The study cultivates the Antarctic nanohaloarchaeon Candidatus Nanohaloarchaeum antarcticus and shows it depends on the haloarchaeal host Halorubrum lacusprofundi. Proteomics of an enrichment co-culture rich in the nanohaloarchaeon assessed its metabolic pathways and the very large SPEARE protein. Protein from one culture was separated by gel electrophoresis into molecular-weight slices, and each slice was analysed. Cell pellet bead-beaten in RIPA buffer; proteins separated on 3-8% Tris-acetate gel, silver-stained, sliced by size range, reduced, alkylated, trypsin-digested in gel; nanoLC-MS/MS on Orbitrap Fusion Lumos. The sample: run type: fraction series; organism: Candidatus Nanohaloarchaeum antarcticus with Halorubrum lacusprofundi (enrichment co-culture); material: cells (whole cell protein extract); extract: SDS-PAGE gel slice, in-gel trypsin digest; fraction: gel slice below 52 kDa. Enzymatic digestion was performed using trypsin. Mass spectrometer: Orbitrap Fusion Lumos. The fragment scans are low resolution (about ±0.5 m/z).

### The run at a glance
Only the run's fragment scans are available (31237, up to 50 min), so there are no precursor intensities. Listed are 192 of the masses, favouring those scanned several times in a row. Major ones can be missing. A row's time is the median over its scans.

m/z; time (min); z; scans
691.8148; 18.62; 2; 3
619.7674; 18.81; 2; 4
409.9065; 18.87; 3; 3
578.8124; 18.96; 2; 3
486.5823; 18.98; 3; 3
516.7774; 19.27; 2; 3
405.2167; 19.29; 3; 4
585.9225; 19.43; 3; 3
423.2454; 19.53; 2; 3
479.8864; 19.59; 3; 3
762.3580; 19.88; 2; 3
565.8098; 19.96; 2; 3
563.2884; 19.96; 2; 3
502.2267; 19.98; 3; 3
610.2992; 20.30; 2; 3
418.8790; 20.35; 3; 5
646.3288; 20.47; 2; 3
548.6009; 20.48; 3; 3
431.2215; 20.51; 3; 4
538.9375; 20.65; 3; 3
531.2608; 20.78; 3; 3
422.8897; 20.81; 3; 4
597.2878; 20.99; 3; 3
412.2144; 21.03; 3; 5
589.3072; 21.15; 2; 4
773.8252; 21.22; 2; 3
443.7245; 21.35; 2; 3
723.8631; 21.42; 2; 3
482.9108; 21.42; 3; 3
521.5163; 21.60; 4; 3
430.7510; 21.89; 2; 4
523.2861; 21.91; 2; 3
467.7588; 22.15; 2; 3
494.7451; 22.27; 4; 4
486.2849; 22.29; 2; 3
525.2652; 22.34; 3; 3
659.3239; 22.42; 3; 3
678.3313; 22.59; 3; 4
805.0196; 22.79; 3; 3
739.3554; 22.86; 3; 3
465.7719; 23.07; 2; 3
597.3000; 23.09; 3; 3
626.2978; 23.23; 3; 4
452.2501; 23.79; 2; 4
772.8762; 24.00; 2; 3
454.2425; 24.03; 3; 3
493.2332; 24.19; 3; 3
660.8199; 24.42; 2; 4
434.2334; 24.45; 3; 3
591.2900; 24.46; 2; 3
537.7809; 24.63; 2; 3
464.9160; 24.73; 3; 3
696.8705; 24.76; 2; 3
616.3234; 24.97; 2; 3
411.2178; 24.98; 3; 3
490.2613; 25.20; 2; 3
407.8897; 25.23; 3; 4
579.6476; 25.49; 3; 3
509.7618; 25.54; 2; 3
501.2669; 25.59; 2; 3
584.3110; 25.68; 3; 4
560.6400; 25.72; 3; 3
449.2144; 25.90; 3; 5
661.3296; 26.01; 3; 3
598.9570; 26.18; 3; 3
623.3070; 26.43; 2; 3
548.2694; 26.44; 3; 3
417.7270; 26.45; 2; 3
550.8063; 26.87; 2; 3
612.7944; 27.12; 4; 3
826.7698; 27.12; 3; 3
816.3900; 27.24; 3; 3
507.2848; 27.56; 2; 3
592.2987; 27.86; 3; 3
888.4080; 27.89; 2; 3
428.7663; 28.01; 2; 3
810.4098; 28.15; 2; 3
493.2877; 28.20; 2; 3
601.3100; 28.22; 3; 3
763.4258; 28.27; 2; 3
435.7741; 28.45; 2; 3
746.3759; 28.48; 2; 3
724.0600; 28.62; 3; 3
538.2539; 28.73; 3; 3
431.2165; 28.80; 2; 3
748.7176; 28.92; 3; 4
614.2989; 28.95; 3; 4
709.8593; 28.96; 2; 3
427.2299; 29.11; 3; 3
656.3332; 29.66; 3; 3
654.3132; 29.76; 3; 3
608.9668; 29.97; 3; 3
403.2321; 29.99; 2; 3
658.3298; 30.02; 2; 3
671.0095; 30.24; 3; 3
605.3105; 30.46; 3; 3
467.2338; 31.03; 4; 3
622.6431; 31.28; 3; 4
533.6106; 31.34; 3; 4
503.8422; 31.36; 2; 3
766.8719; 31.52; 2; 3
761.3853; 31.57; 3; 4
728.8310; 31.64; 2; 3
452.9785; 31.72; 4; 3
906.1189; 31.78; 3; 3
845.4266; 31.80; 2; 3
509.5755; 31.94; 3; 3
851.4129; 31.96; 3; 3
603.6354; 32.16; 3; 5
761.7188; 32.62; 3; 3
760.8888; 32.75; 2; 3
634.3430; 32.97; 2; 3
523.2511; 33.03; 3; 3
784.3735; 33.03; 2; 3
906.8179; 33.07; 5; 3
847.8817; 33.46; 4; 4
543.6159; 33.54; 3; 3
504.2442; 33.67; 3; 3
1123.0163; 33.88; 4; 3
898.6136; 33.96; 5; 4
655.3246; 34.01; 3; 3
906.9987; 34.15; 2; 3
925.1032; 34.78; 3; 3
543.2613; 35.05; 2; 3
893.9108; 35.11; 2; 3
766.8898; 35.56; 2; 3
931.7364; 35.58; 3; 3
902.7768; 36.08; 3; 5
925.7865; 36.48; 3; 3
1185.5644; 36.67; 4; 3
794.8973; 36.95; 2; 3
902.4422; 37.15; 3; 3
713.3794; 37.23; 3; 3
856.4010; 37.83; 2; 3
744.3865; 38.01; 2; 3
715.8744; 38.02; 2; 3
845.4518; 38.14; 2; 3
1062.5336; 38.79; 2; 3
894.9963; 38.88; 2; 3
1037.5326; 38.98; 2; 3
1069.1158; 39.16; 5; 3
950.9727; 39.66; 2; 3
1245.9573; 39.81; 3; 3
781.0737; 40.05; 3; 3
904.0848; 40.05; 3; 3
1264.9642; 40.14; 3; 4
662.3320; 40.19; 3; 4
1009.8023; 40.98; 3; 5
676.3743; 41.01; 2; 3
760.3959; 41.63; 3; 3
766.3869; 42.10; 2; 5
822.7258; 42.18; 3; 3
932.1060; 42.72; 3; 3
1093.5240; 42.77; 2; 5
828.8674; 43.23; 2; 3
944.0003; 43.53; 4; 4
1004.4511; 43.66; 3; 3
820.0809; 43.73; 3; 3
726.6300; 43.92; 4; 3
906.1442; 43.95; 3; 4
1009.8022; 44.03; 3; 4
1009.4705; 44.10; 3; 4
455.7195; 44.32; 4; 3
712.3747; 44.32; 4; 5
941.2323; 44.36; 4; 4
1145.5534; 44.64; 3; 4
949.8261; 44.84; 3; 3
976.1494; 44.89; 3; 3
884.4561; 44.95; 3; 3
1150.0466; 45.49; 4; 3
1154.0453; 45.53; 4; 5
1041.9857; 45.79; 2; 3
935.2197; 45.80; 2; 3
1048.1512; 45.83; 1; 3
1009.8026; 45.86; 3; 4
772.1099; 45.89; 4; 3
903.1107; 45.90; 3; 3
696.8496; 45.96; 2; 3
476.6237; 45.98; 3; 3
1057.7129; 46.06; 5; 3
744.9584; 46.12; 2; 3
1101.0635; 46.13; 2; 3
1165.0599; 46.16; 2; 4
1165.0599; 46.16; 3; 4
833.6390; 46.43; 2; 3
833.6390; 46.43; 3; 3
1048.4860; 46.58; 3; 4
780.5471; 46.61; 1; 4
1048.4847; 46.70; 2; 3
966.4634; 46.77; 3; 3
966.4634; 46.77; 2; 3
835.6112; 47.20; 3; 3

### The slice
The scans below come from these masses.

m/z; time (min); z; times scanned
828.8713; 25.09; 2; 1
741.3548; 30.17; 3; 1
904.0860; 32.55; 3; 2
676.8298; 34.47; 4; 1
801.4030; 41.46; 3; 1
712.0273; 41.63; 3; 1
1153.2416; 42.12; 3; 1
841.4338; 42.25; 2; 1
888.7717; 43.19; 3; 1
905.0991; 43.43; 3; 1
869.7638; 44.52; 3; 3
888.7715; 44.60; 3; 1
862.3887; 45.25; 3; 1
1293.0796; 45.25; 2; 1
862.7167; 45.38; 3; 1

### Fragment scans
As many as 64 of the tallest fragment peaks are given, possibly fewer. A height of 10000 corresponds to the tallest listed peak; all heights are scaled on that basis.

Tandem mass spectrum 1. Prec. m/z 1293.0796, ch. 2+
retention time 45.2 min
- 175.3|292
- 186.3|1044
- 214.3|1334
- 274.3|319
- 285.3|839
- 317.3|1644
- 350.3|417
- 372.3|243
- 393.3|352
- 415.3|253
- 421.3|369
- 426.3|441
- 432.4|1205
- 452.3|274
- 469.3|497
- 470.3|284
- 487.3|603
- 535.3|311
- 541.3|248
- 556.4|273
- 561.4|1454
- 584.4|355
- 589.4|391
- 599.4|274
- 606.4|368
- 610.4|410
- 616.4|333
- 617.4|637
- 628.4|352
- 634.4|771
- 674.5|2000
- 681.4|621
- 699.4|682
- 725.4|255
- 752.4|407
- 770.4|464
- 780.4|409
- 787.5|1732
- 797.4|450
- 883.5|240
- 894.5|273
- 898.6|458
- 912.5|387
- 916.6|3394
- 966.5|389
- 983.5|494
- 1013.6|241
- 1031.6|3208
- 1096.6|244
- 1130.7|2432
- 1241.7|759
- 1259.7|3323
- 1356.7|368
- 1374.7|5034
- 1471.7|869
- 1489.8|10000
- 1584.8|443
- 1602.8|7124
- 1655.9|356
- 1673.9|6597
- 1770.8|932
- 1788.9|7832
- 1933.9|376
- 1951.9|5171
Ions assigned: 175.3 = y1, 317.3 = y3, 432.4 = y4, 561.4 = y5, 674.5 = y6, 787.5 = y7, 916.6 = y8, 1031.6 = y9, 1130.7 = y10, 1259.7 = y11, 1374.7 = y12, 1489.8 = y13, 1602.8 = y14, 1673.9 = y15, 1788.9 = y16, 1951.9 = y17, 214.3 = b2, 285.3 = b3, 372.3 = b4, 487.3 = b5, 634.4 = b6, 797.4 = b7, 912.5 = b8, 983.5 = b9, 1096.6 = b10, 415.3 = y4-NH3, 770.4 = y7-NH3, 898.6 = y8-H2O, 1013.6 = y9-H2O, 1241.7 = y11-H2O, 1356.7 = y12-H2O, 1471.7 = y13-H2O, 1584.8 = y14-H2O, 1655.9 = y15-H2O, 1933.9 = y17-H2O, 469.3 = b5-H2O, 616.4 = b6-H2O, 617.4 = b6-NH3, 780.4 = b7-NH3, 894.5 = b8-H2O, 966.5 = b9-NH3, 186.3 = a2, 606.4 = a6, 1770.8 = a16 or y16-H2O
Top hit: NVASDFYDALDDEVDELLEDAAR, very strong

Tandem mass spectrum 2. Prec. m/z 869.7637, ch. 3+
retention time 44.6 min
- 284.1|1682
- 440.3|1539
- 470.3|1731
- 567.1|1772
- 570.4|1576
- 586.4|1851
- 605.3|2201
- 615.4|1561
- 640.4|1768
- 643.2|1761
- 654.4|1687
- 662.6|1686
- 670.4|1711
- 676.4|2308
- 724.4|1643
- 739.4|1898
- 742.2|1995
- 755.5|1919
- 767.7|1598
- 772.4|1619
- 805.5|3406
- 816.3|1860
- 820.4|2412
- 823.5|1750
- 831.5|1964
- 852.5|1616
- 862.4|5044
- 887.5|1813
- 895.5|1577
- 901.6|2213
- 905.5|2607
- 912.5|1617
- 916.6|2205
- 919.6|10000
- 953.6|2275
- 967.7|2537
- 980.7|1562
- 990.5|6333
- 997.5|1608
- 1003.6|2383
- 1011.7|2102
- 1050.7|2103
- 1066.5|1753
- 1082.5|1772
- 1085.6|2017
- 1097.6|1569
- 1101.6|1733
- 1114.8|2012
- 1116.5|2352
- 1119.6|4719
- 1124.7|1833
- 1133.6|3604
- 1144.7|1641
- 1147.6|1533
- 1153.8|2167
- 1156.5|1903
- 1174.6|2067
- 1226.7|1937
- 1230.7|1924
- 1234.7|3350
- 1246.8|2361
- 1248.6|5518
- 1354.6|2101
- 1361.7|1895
Ions assigned: 676.4 = y6, 805.5 = y7, 862.4 = y8, 919.6 = y9, 990.5 = y10, 1119.6 = y11, 1248.6 = y12, 1361.7 = y13, 905.5 = b10, 1133.6 = b12, 1101.6 = y11-H2O, 440.3 = b5-H2O, 605.3 = b6 or y5, 887.5 = y17++ or b10-H2O
Top hit: VTADAFTAGAVELIEEAGGEATLSER, strong

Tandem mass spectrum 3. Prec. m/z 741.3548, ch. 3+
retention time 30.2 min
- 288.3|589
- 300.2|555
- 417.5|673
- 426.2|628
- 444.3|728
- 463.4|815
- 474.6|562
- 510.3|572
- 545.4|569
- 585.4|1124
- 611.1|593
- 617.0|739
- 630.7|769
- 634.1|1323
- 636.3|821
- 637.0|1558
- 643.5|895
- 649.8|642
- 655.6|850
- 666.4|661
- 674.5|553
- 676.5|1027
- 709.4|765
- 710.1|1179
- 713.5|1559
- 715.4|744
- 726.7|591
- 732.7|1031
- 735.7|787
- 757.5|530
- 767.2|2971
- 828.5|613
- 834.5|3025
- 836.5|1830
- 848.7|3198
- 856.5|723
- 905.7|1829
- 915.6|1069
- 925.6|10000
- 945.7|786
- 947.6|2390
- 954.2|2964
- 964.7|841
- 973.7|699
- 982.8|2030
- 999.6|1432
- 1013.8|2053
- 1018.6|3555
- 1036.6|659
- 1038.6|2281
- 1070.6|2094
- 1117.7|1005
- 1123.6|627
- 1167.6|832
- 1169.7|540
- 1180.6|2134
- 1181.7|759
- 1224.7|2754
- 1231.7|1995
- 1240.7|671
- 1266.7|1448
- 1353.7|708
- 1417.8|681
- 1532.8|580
Ions assigned: 288.3 = y2, 545.4 = y4, 674.5 = y5, 834.5 = y6, 947.6 = y7, 474.6 = y7++, 1018.6 = y8, 1117.7 = y9, 1231.7 = y10, 1417.8 = y12, 709.4 = y12++, 1532.8 = y13, 767.2 = y13++, 848.7 = y14++, 905.7 = y15++, 954.2 = y16++, 735.7 = parent-H2O+++
Top hit: GGGGSPNYDSVNVALC[Carbamidomethyl]EKELR, very strong

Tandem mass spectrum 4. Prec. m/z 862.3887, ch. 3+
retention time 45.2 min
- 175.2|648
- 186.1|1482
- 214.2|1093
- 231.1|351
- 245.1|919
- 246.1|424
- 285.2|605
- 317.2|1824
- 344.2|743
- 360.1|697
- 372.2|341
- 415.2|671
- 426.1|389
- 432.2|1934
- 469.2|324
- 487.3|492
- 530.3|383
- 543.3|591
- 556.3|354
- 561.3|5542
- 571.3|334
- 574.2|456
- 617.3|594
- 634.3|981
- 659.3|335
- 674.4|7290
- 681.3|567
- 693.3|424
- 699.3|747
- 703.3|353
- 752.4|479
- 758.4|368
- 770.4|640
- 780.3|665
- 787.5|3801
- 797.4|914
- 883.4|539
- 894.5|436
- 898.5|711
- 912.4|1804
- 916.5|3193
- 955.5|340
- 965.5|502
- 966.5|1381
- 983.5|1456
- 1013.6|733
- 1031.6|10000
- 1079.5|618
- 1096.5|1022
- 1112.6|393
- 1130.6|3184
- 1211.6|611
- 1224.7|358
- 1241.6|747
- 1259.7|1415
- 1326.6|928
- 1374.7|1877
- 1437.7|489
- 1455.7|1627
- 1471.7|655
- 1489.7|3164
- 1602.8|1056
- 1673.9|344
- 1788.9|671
The same neutral mass as scan 1, at another charge and at about the same time. Shared peaks include that scan's y9, y10, y11, y12, y13, y14, y15 and y16.
Ions assigned: 175.2 = y1, 317.2 = y3, 432.2 = y4, 561.3 = y5, 674.4 = y6, 787.5 = y7, 916.5 = y8, 1031.6 = y9, 1130.6 = y10, 1259.7 = y11, 1374.7 = y12, 1489.7 = y13, 1602.8 = y14, 1673.9 = y15, 1788.9 = y16, 214.2 = b2, 285.2 = b3, 372.2 = b4, 487.3 = b5, 634.3 = b6, 797.4 = b7, 912.4 = b8, 983.5 = b9, 1096.5 = b10, 1211.6 = b11, 1326.6 = b12, 1455.7 = b13, 415.2 = y4-NH3, 543.3 = y5-H2O, 770.4 = y7-NH3, 898.5 = y8-H2O, 1013.6 = y9-H2O, 1112.6 = y10-H2O, 1241.6 = y11-H2O, 1471.7 = y13-H2O, 469.2 = b5-H2O, 617.3 = b6-NH3, 780.3 = b7-NH3, 894.5 = b8-H2O, 965.5 = b9-H2O, 966.5 = b9-NH3, 1079.5 = b10-NH3, 1437.7 = b13-H2O, 186.1 = a2, 955.5 = a9
Top hit: NVASDFYDALDDEVDELLEDAAR, very strong

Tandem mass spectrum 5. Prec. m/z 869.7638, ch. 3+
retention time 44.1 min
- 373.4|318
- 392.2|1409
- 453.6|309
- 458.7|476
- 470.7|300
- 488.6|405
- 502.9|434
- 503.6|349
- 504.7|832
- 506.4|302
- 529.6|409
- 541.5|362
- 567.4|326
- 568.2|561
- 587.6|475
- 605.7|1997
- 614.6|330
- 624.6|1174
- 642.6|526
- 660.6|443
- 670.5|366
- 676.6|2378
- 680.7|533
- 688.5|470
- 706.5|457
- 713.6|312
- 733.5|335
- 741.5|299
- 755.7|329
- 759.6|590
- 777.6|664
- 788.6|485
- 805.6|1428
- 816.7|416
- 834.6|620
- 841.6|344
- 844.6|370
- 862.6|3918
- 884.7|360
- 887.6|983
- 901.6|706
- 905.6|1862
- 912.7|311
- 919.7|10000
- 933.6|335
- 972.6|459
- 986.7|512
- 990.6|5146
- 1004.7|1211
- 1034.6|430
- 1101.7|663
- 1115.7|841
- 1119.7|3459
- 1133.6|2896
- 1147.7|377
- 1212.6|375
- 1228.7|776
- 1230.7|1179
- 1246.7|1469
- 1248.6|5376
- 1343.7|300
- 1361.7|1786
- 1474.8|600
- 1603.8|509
The same precursor as scan 2 and at about the same time. The peaks in common include that scan's y6, y7, y8, y9, y10, y11, y12 and y13.
Ions assigned: 504.7 = y4, 676.6 = y6, 805.6 = y7, 862.6 = y8, 919.7 = y9, 990.6 = y10, 1119.7 = y11, 1248.6 = y12, 1361.7 = y13, 1474.8 = y14, 1603.8 = y15, 706.5 = b7, 777.6 = b8, 834.6 = b9, 905.6 = b10, 1004.7 = b11, 1133.6 = b12, 1246.7 = b13, 680.7 = b14++, 373.4 = y3-H2O, 788.6 = y7-NH3, 844.6 = y8-H2O, 901.6 = y9-H2O, 972.6 = y10-H2O, 1101.7 = y11-H2O, 1230.7 = y12-H2O, 688.5 = b7-H2O, 759.6 = b8-H2O, 986.7 = b11-H2O, 1115.7 = b12-H2O, 605.7 = y5 or b6, 887.6 = y17++ or b10-H2O
Top hit: VTADAFTAGAVELIEEAGGEATLSER, very strong

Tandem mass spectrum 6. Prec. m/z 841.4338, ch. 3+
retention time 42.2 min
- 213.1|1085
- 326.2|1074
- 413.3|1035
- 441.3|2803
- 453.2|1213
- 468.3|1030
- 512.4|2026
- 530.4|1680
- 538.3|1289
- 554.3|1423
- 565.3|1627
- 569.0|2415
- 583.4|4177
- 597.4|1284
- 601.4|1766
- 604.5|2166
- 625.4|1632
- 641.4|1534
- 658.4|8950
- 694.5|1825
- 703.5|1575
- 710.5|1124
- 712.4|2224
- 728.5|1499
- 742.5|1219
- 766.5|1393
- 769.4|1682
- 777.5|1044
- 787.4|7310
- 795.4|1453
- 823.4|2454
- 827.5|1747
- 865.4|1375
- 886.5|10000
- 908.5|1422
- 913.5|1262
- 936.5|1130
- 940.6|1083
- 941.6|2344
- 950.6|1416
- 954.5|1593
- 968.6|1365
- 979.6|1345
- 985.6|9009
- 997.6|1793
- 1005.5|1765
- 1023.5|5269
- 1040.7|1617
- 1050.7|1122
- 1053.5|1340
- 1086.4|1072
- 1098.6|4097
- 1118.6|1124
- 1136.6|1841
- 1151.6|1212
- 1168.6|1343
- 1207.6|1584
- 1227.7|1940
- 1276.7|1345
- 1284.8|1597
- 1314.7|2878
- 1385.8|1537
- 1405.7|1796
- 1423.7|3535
Ions assigned: 530.4 = y4, 601.4 = y5, 658.4 = y6, 787.4 = y7, 886.5 = y8, 985.6 = y9, 1098.6 = y10, 1227.7 = y11, 1314.7 = y12, 1385.8 = y13, 583.4 = b5, 795.4 = b7, 908.5 = b8, 1023.5 = b9, 1136.6 = b10, 1207.6 = b11, 604.5 = b11++, 1423.7 = b13, 712.4 = b13++, 641.4 = y6-NH3, 968.6 = y9-NH3, 453.2 = b4-NH3, 565.3 = b5-H2O, 777.5 = b7-H2O, 1005.5 = b9-H2O, 1118.6 = b10-H2O, 1276.7 = b12-H2O, 1405.7 = b13-H2O, 703.5 = b13-H2O++, 512.4 = y4-H2O or b9++
Top hit: QEPDIPDLDLASEIVVEGAQINR as its M+1 isotope, very strong

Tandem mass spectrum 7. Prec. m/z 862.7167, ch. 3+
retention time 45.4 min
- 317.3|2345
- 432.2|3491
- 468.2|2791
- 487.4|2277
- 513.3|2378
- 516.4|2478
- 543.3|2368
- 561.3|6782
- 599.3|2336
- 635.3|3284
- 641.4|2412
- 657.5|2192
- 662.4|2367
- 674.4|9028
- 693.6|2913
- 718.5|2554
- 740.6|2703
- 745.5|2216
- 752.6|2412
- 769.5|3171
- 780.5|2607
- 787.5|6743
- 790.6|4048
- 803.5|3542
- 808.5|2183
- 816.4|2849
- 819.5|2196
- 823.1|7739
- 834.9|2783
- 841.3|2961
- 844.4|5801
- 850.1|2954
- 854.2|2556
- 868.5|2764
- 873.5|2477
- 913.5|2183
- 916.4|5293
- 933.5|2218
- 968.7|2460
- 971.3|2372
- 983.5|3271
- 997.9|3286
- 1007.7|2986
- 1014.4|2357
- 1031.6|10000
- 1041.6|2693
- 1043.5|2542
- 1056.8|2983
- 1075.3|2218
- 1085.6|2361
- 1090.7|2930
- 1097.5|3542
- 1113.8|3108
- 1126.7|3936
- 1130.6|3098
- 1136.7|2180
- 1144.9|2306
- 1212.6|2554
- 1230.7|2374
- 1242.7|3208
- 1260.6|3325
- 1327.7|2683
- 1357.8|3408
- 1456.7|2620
Relative to scan 1, this peptide measures about 0.98 Da heavier. Recurring here: that scan's y3, y4, y5, y6, y7, y8, y9 and y10.
Ions assigned: 317.3 = y3, 432.2 = y4, 561.3 = y5, 674.4 = y6, 787.5 = y7, 916.4 = y8, 1031.6 = y9, 516.4 = y9++, 1130.6 = y10, 745.5 = y13++, 635.3 = b6, 913.5 = b8, 1097.5 = b10, 1212.6 = b11, 1327.7 = b12, 1456.7 = b13, 543.3 = y5-H2O, 780.5 = b7-H2O, 769.5 = b14-H2O++, 1126.7 = b20-H2O++
Top hit: N[Deamidated]VASDFYDALDDEVDELLEDAAR, strong

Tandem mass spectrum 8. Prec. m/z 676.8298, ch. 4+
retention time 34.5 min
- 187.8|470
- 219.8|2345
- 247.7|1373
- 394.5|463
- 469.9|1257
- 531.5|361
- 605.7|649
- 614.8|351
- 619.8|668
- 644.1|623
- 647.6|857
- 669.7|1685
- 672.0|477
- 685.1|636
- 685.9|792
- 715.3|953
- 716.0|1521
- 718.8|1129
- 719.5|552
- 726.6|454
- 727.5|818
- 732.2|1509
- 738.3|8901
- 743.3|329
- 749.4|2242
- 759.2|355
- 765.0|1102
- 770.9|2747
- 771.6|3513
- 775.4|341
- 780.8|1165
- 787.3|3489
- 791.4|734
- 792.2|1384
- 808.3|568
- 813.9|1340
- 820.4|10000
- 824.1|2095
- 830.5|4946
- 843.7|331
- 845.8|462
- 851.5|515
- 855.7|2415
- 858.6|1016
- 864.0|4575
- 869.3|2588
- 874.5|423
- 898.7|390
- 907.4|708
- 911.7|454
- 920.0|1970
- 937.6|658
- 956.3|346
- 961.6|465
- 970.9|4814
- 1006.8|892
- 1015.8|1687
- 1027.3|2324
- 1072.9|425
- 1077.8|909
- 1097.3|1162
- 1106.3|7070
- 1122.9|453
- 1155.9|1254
Ions assigned: 937.6 = y7, 619.8 = y10++, 669.7 = y11++, 791.4 = y13++, 855.7 = y14++, 970.9 = y16++, 647.6 = y16+++, 1027.3 = y17++, 685.1 = y17+++, 1077.8 = y18++, 1106.3 = y19++, 1155.9 = y20++, 770.9 = y20+++, 961.6 = y16-H2O++
Top hit: VFFVGTLTEKEDVGEDAEYWRGR as its M+1 isotope, moderate; alternatively VFFVGTLTEKEDVGEDAEYWR[Deamidated]GR, very weak

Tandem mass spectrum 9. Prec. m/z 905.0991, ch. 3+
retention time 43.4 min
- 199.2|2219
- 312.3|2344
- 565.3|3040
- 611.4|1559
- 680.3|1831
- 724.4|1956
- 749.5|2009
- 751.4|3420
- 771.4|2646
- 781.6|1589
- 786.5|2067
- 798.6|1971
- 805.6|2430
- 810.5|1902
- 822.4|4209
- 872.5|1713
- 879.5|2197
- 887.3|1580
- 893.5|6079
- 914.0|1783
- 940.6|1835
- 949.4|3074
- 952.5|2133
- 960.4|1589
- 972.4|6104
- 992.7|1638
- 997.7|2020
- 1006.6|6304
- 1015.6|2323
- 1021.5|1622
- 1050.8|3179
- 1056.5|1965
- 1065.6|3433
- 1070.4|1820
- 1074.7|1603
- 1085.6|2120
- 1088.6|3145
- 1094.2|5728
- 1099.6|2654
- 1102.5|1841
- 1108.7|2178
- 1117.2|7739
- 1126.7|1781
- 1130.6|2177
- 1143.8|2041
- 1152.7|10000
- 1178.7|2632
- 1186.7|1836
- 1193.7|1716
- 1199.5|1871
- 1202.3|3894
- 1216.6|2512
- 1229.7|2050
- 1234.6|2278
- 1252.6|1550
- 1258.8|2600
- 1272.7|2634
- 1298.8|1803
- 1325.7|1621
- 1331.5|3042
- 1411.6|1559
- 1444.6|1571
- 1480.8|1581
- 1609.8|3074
Ions assigned: 1088.6 = y11, 879.5 = b8, 1065.6 = b10, 1178.7 = b11, 1325.7 = b12, 199.2 = a2
Top hit: LIDPEPDVDALFPTTPLDDAVDGSEA as its M+1 isotope, very weak

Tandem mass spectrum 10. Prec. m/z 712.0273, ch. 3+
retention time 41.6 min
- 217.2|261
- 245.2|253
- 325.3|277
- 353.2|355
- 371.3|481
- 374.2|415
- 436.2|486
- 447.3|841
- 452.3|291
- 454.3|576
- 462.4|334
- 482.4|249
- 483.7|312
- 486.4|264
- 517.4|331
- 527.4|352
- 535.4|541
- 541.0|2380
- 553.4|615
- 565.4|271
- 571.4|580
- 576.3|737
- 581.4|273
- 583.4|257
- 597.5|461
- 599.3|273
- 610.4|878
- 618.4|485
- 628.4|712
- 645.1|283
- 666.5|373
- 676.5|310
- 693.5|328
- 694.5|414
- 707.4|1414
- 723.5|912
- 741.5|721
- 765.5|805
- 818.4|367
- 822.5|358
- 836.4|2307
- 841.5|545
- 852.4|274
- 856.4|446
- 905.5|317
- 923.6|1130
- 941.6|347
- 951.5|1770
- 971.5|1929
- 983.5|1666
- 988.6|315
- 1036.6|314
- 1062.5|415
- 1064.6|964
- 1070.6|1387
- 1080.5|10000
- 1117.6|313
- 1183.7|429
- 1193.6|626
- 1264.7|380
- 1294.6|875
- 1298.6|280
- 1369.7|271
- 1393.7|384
Ions assigned: none
Top hit: none found

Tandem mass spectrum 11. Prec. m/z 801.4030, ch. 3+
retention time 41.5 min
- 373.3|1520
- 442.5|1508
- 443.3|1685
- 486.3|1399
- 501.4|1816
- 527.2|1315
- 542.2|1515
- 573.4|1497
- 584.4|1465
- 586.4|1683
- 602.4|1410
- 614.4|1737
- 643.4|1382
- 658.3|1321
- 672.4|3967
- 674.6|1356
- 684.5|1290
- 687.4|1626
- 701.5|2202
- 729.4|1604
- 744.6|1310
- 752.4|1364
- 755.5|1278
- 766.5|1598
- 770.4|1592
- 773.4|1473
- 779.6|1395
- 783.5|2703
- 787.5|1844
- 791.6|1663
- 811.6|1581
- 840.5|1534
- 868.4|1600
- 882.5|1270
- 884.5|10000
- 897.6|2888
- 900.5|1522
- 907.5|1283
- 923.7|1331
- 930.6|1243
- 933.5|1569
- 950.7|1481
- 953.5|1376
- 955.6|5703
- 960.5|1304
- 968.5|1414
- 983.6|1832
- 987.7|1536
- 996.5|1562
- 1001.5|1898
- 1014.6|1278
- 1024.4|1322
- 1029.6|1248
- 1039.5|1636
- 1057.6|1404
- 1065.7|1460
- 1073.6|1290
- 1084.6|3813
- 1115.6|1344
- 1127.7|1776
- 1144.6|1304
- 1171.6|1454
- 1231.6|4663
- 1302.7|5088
Ions assigned: 373.3 = y3, 486.3 = y4, 672.4 = y5, 787.5 = y6, 884.5 = y7, 955.6 = y8, 1084.6 = y9, 1231.6 = y10, 1302.7 = y11, 1029.6 = y19++, 602.4 = b7, 900.5 = b10, 1001.5 = b11, 501.4 = b11++, 1171.6 = b13, 586.4 = b13++, 882.5 = b10-H2O, 983.6 = b11-H2O, 701.5 = b8 or y12++
Top hit: TDAGVSAVAQTVAFEAPDWLTPR, very strong

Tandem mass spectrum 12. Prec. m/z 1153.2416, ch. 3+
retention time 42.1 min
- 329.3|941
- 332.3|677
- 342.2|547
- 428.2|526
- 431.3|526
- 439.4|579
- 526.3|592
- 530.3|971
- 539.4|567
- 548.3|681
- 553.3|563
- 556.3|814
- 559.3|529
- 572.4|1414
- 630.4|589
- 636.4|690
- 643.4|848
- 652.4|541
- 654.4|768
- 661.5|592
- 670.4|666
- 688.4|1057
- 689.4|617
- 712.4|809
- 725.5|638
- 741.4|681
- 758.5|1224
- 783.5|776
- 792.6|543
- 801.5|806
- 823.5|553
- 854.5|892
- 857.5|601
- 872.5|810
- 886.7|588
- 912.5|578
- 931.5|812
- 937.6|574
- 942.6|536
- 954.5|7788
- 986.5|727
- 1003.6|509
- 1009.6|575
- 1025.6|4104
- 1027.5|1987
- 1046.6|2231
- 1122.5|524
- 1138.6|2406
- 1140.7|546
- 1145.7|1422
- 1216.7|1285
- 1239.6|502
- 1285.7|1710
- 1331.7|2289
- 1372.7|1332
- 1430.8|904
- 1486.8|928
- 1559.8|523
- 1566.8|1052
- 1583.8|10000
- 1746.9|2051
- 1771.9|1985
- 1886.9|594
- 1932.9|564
Ions assigned: 329.3 = y3, 572.4 = y5, 758.5 = y7, 857.5 = y8, 954.5 = y9, 1025.6 = y10, 1138.6 = y11, 1285.7 = y12, 643.4 = y12++, 1372.7 = y13, 1486.8 = y14, 1583.8 = y15, 792.6 = y15++, 1746.9 = y16, 1932.9 = y17, 1145.7 = y21++, 688.4 = b7, 801.5 = b8, 872.5 = b9, 1239.6 = b13, 986.5 = b19++, 741.4 = y7-NH3, 1566.8 = y15-NH3, 783.5 = b8-H2O, 854.5 = b9-H2O, 1140.7 = a12, 689.4 = b7 isotope
Top hit: ETSGLSLLAPQAAANTWYPNSFLAPVADNEPGR, very strong

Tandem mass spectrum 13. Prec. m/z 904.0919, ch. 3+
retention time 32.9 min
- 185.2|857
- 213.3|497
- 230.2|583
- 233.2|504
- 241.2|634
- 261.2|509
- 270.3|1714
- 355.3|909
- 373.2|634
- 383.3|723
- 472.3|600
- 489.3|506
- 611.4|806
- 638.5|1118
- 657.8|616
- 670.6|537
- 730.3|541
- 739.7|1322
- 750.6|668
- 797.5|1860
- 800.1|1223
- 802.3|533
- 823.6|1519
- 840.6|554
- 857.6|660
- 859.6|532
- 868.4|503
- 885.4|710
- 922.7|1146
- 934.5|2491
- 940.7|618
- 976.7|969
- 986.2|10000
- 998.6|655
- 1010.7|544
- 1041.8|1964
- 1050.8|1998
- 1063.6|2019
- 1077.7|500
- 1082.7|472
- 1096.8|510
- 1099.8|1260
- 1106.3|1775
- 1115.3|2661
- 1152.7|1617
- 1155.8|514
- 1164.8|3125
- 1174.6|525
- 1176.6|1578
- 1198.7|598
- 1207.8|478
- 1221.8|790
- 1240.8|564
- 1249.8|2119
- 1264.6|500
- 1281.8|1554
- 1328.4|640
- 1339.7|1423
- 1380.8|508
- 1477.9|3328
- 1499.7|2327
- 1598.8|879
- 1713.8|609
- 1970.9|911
Ions assigned: 797.5 = y7, 934.5 = y8, 1063.6 = y9, 1176.6 = y10, 1339.7 = y11, 670.6 = y11++, 1499.7 = y12, 750.6 = y12++, 1598.8 = y13, 800.1 = y13++, 1713.8 = y14, 857.6 = y14++, 657.8 = y16+++, 1115.3 = y18++, 1164.8 = y19++, 1249.8 = y21++, 213.3 = b2, 270.3 = b3, 383.3 = b4, 1106.3 = y18-H2O++, 1240.8 = y21-H2O++, 185.2 = a2, 355.3 = a4, 611.4 = b6 or y5, 986.2 = b17++ or y16++, 1041.8 = b18-H2O++ or y17-H2O++, 1050.8 = y17++ or b18++, 1970.9 = y16 or b17
Top hit: LVGLVEEPC[Carbamidomethyl]DVC[Carbamidomethyl]YLEHGEAEVHR, very strong

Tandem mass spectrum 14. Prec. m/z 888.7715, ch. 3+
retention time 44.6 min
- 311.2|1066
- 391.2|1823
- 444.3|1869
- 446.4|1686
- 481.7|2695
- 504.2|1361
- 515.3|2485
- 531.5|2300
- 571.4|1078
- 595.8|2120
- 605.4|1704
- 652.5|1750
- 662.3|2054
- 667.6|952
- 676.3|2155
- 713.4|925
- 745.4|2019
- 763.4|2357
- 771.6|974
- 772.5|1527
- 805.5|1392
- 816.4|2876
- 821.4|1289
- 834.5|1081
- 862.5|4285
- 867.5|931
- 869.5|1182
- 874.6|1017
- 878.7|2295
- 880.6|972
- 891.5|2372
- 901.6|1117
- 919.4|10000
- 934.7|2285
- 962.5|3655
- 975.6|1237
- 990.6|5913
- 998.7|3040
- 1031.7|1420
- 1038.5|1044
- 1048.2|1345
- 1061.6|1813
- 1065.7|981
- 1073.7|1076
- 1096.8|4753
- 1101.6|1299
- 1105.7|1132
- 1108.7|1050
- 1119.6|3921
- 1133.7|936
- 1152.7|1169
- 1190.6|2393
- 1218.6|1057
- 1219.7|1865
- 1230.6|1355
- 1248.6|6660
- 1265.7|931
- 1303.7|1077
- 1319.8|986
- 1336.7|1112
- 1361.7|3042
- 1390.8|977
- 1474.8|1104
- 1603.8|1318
Relative to scan 5, this peptide measures about 57.02 Da heavier. The peaks in common include scan 5's y8, y9, y10, y11, y12, y13, y14 and y15. Shifted by that mass: that scan's b7 to 763.4, b8 to 834.5, b9 to 891.5, b10 to 962.5, b11 to 1061.6.
Ions assigned: 391.2 = y3, 605.4 = y5, 676.3 = y6, 805.5 = y7, 862.5 = y8, 919.4 = y9, 990.6 = y10, 1119.6 = y11, 1248.6 = y12, 1361.7 = y13, 1474.8 = y14, 1603.8 = y15, 444.3 = b4, 515.3 = b5, 662.3 = b6, 763.4 = b7, 834.5 = b8, 891.5 = b9, 962.5 = b10, 1061.6 = b11, 531.5 = b11++, 1190.6 = b12, 1303.7 = b13, 652.5 = b13++, 1230.6 = y12-H2O, 878.7 = y17-H2O++, 311.2 = b3-H2O, 745.4 = b7-H2O, 816.4 = b8-H2O
Top hit: [Carbamidomethyl]-VTADAFTAGAVELIEEAGGEATLSER, moderate

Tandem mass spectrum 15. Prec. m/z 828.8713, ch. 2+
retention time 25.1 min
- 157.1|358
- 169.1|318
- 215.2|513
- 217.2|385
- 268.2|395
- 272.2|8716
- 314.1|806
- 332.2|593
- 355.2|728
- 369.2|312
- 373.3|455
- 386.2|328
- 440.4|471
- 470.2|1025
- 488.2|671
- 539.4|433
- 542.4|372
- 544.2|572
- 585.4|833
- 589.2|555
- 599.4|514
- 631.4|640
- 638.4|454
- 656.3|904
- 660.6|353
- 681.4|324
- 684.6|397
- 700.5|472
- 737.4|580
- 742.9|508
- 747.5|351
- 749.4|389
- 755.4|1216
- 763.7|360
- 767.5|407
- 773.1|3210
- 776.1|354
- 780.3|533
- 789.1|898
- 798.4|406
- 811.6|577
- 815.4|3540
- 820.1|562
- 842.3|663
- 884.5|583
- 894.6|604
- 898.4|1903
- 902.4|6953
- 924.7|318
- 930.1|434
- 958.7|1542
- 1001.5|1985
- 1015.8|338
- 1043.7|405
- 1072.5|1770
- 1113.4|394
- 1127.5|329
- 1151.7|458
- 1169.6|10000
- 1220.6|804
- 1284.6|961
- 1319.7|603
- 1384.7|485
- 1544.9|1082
Ions assigned: 589.2 = y5, 815.4 = y7, 902.4 = y8, 1001.5 = y9, 1072.5 = y10, 1169.6 = y11, 1284.6 = y12, 373.3 = b4, 488.2 = b5, 656.3 = b7, 755.4 = b8, 842.3 = b9, 369.2 = y3-H2O, 798.4 = y7-NH3, 884.5 = y8-H2O, 1151.7 = y11-H2O, 355.2 = b4-H2O, 470.2 = b5-H2O, 638.4 = b7-H2O, 737.4 = b8-H2O, 1127.5 = a12, 272.2 = y2 or b3, 585.4 = y11++ or b6
Top hit: GVDTDPAVSPESDDPR, very strong

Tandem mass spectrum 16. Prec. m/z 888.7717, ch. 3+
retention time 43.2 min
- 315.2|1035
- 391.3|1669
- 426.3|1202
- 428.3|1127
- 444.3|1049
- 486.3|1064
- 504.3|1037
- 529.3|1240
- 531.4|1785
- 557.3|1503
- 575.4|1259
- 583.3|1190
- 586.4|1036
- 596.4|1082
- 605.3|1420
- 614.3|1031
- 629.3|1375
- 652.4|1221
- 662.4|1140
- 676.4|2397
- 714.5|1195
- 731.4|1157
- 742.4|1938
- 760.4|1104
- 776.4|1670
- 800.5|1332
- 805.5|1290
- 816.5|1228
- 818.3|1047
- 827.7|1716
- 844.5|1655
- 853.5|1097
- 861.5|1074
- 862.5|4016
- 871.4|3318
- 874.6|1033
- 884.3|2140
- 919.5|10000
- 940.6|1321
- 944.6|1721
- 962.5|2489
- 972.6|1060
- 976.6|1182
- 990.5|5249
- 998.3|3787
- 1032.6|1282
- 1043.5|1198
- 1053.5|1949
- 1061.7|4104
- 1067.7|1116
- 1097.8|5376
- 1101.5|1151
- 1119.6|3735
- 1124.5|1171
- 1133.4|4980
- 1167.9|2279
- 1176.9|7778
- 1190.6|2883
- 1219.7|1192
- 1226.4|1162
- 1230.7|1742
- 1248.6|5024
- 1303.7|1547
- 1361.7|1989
Ions assigned: 391.3 = y3, 504.3 = y4, 605.3 = y5, 676.4 = y6, 805.5 = y7, 862.5 = y8, 919.5 = y9, 990.5 = y10, 1119.6 = y11, 1248.6 = y12, 1361.7 = y13, 444.3 = b4, 662.4 = b6, 962.5 = b10, 1061.7 = b11, 1190.6 = b12, 1303.7 = b13, 652.4 = b13++, 486.3 = y4-H2O, 1101.5 = y11-H2O, 426.3 = b4-H2O, 816.5 = b8-H2O, 1043.5 = b11-H2O
Top hit: [Carbamidomethyl]-VTADAFTAGAVELIEEAGGEATLSER, very weak; alternatively VTAD[Carbamidomethyl]AFTAGAVELIEEAGGEATLSER, very weak

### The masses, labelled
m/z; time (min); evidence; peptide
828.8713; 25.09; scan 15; GVDTDPAVSPESDDPR
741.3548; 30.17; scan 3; GGGGSPNYDSVNVALC[Carbamidomethyl]EKELR
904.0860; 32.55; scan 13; LVGLVEEPC[Carbamidomethyl]DVC[Carbamidomethyl]YLEHGEAEVHR
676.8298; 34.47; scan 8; VFFVGTLTEKEDVGEDAEYWRGR as its M+1 isotope (uncertain)
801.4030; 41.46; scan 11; TDAGVSAVAQTVAFEAPDWLTPR
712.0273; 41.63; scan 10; unassigned
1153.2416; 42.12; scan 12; ETSGLSLLAPQAAANTWYPNSFLAPVADNEPGR
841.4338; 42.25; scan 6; QEPDIPDLDLASEIVVEGAQINR as its M+1 isotope
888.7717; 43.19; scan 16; [Carbamidomethyl]-VTADAFTAGAVELIEEAGGEATLSER (only a guess)
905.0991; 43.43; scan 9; LIDPEPDVDALFPTTPLDDAVDGSEA as its M+1 isotope (only a guess)
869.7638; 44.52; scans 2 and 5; VTADAFTAGAVELIEEAGGEATLSER
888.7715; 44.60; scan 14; [Carbamidomethyl]-VTADAFTAGAVELIEEAGGEATLSER (uncertain)
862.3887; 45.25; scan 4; NVASDFYDALDDEVDELLEDAAR
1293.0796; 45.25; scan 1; NVASDFYDALDDEVDELLEDAAR
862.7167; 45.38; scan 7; N[Deamidated]VASDFYDALDDEVDELLEDAAR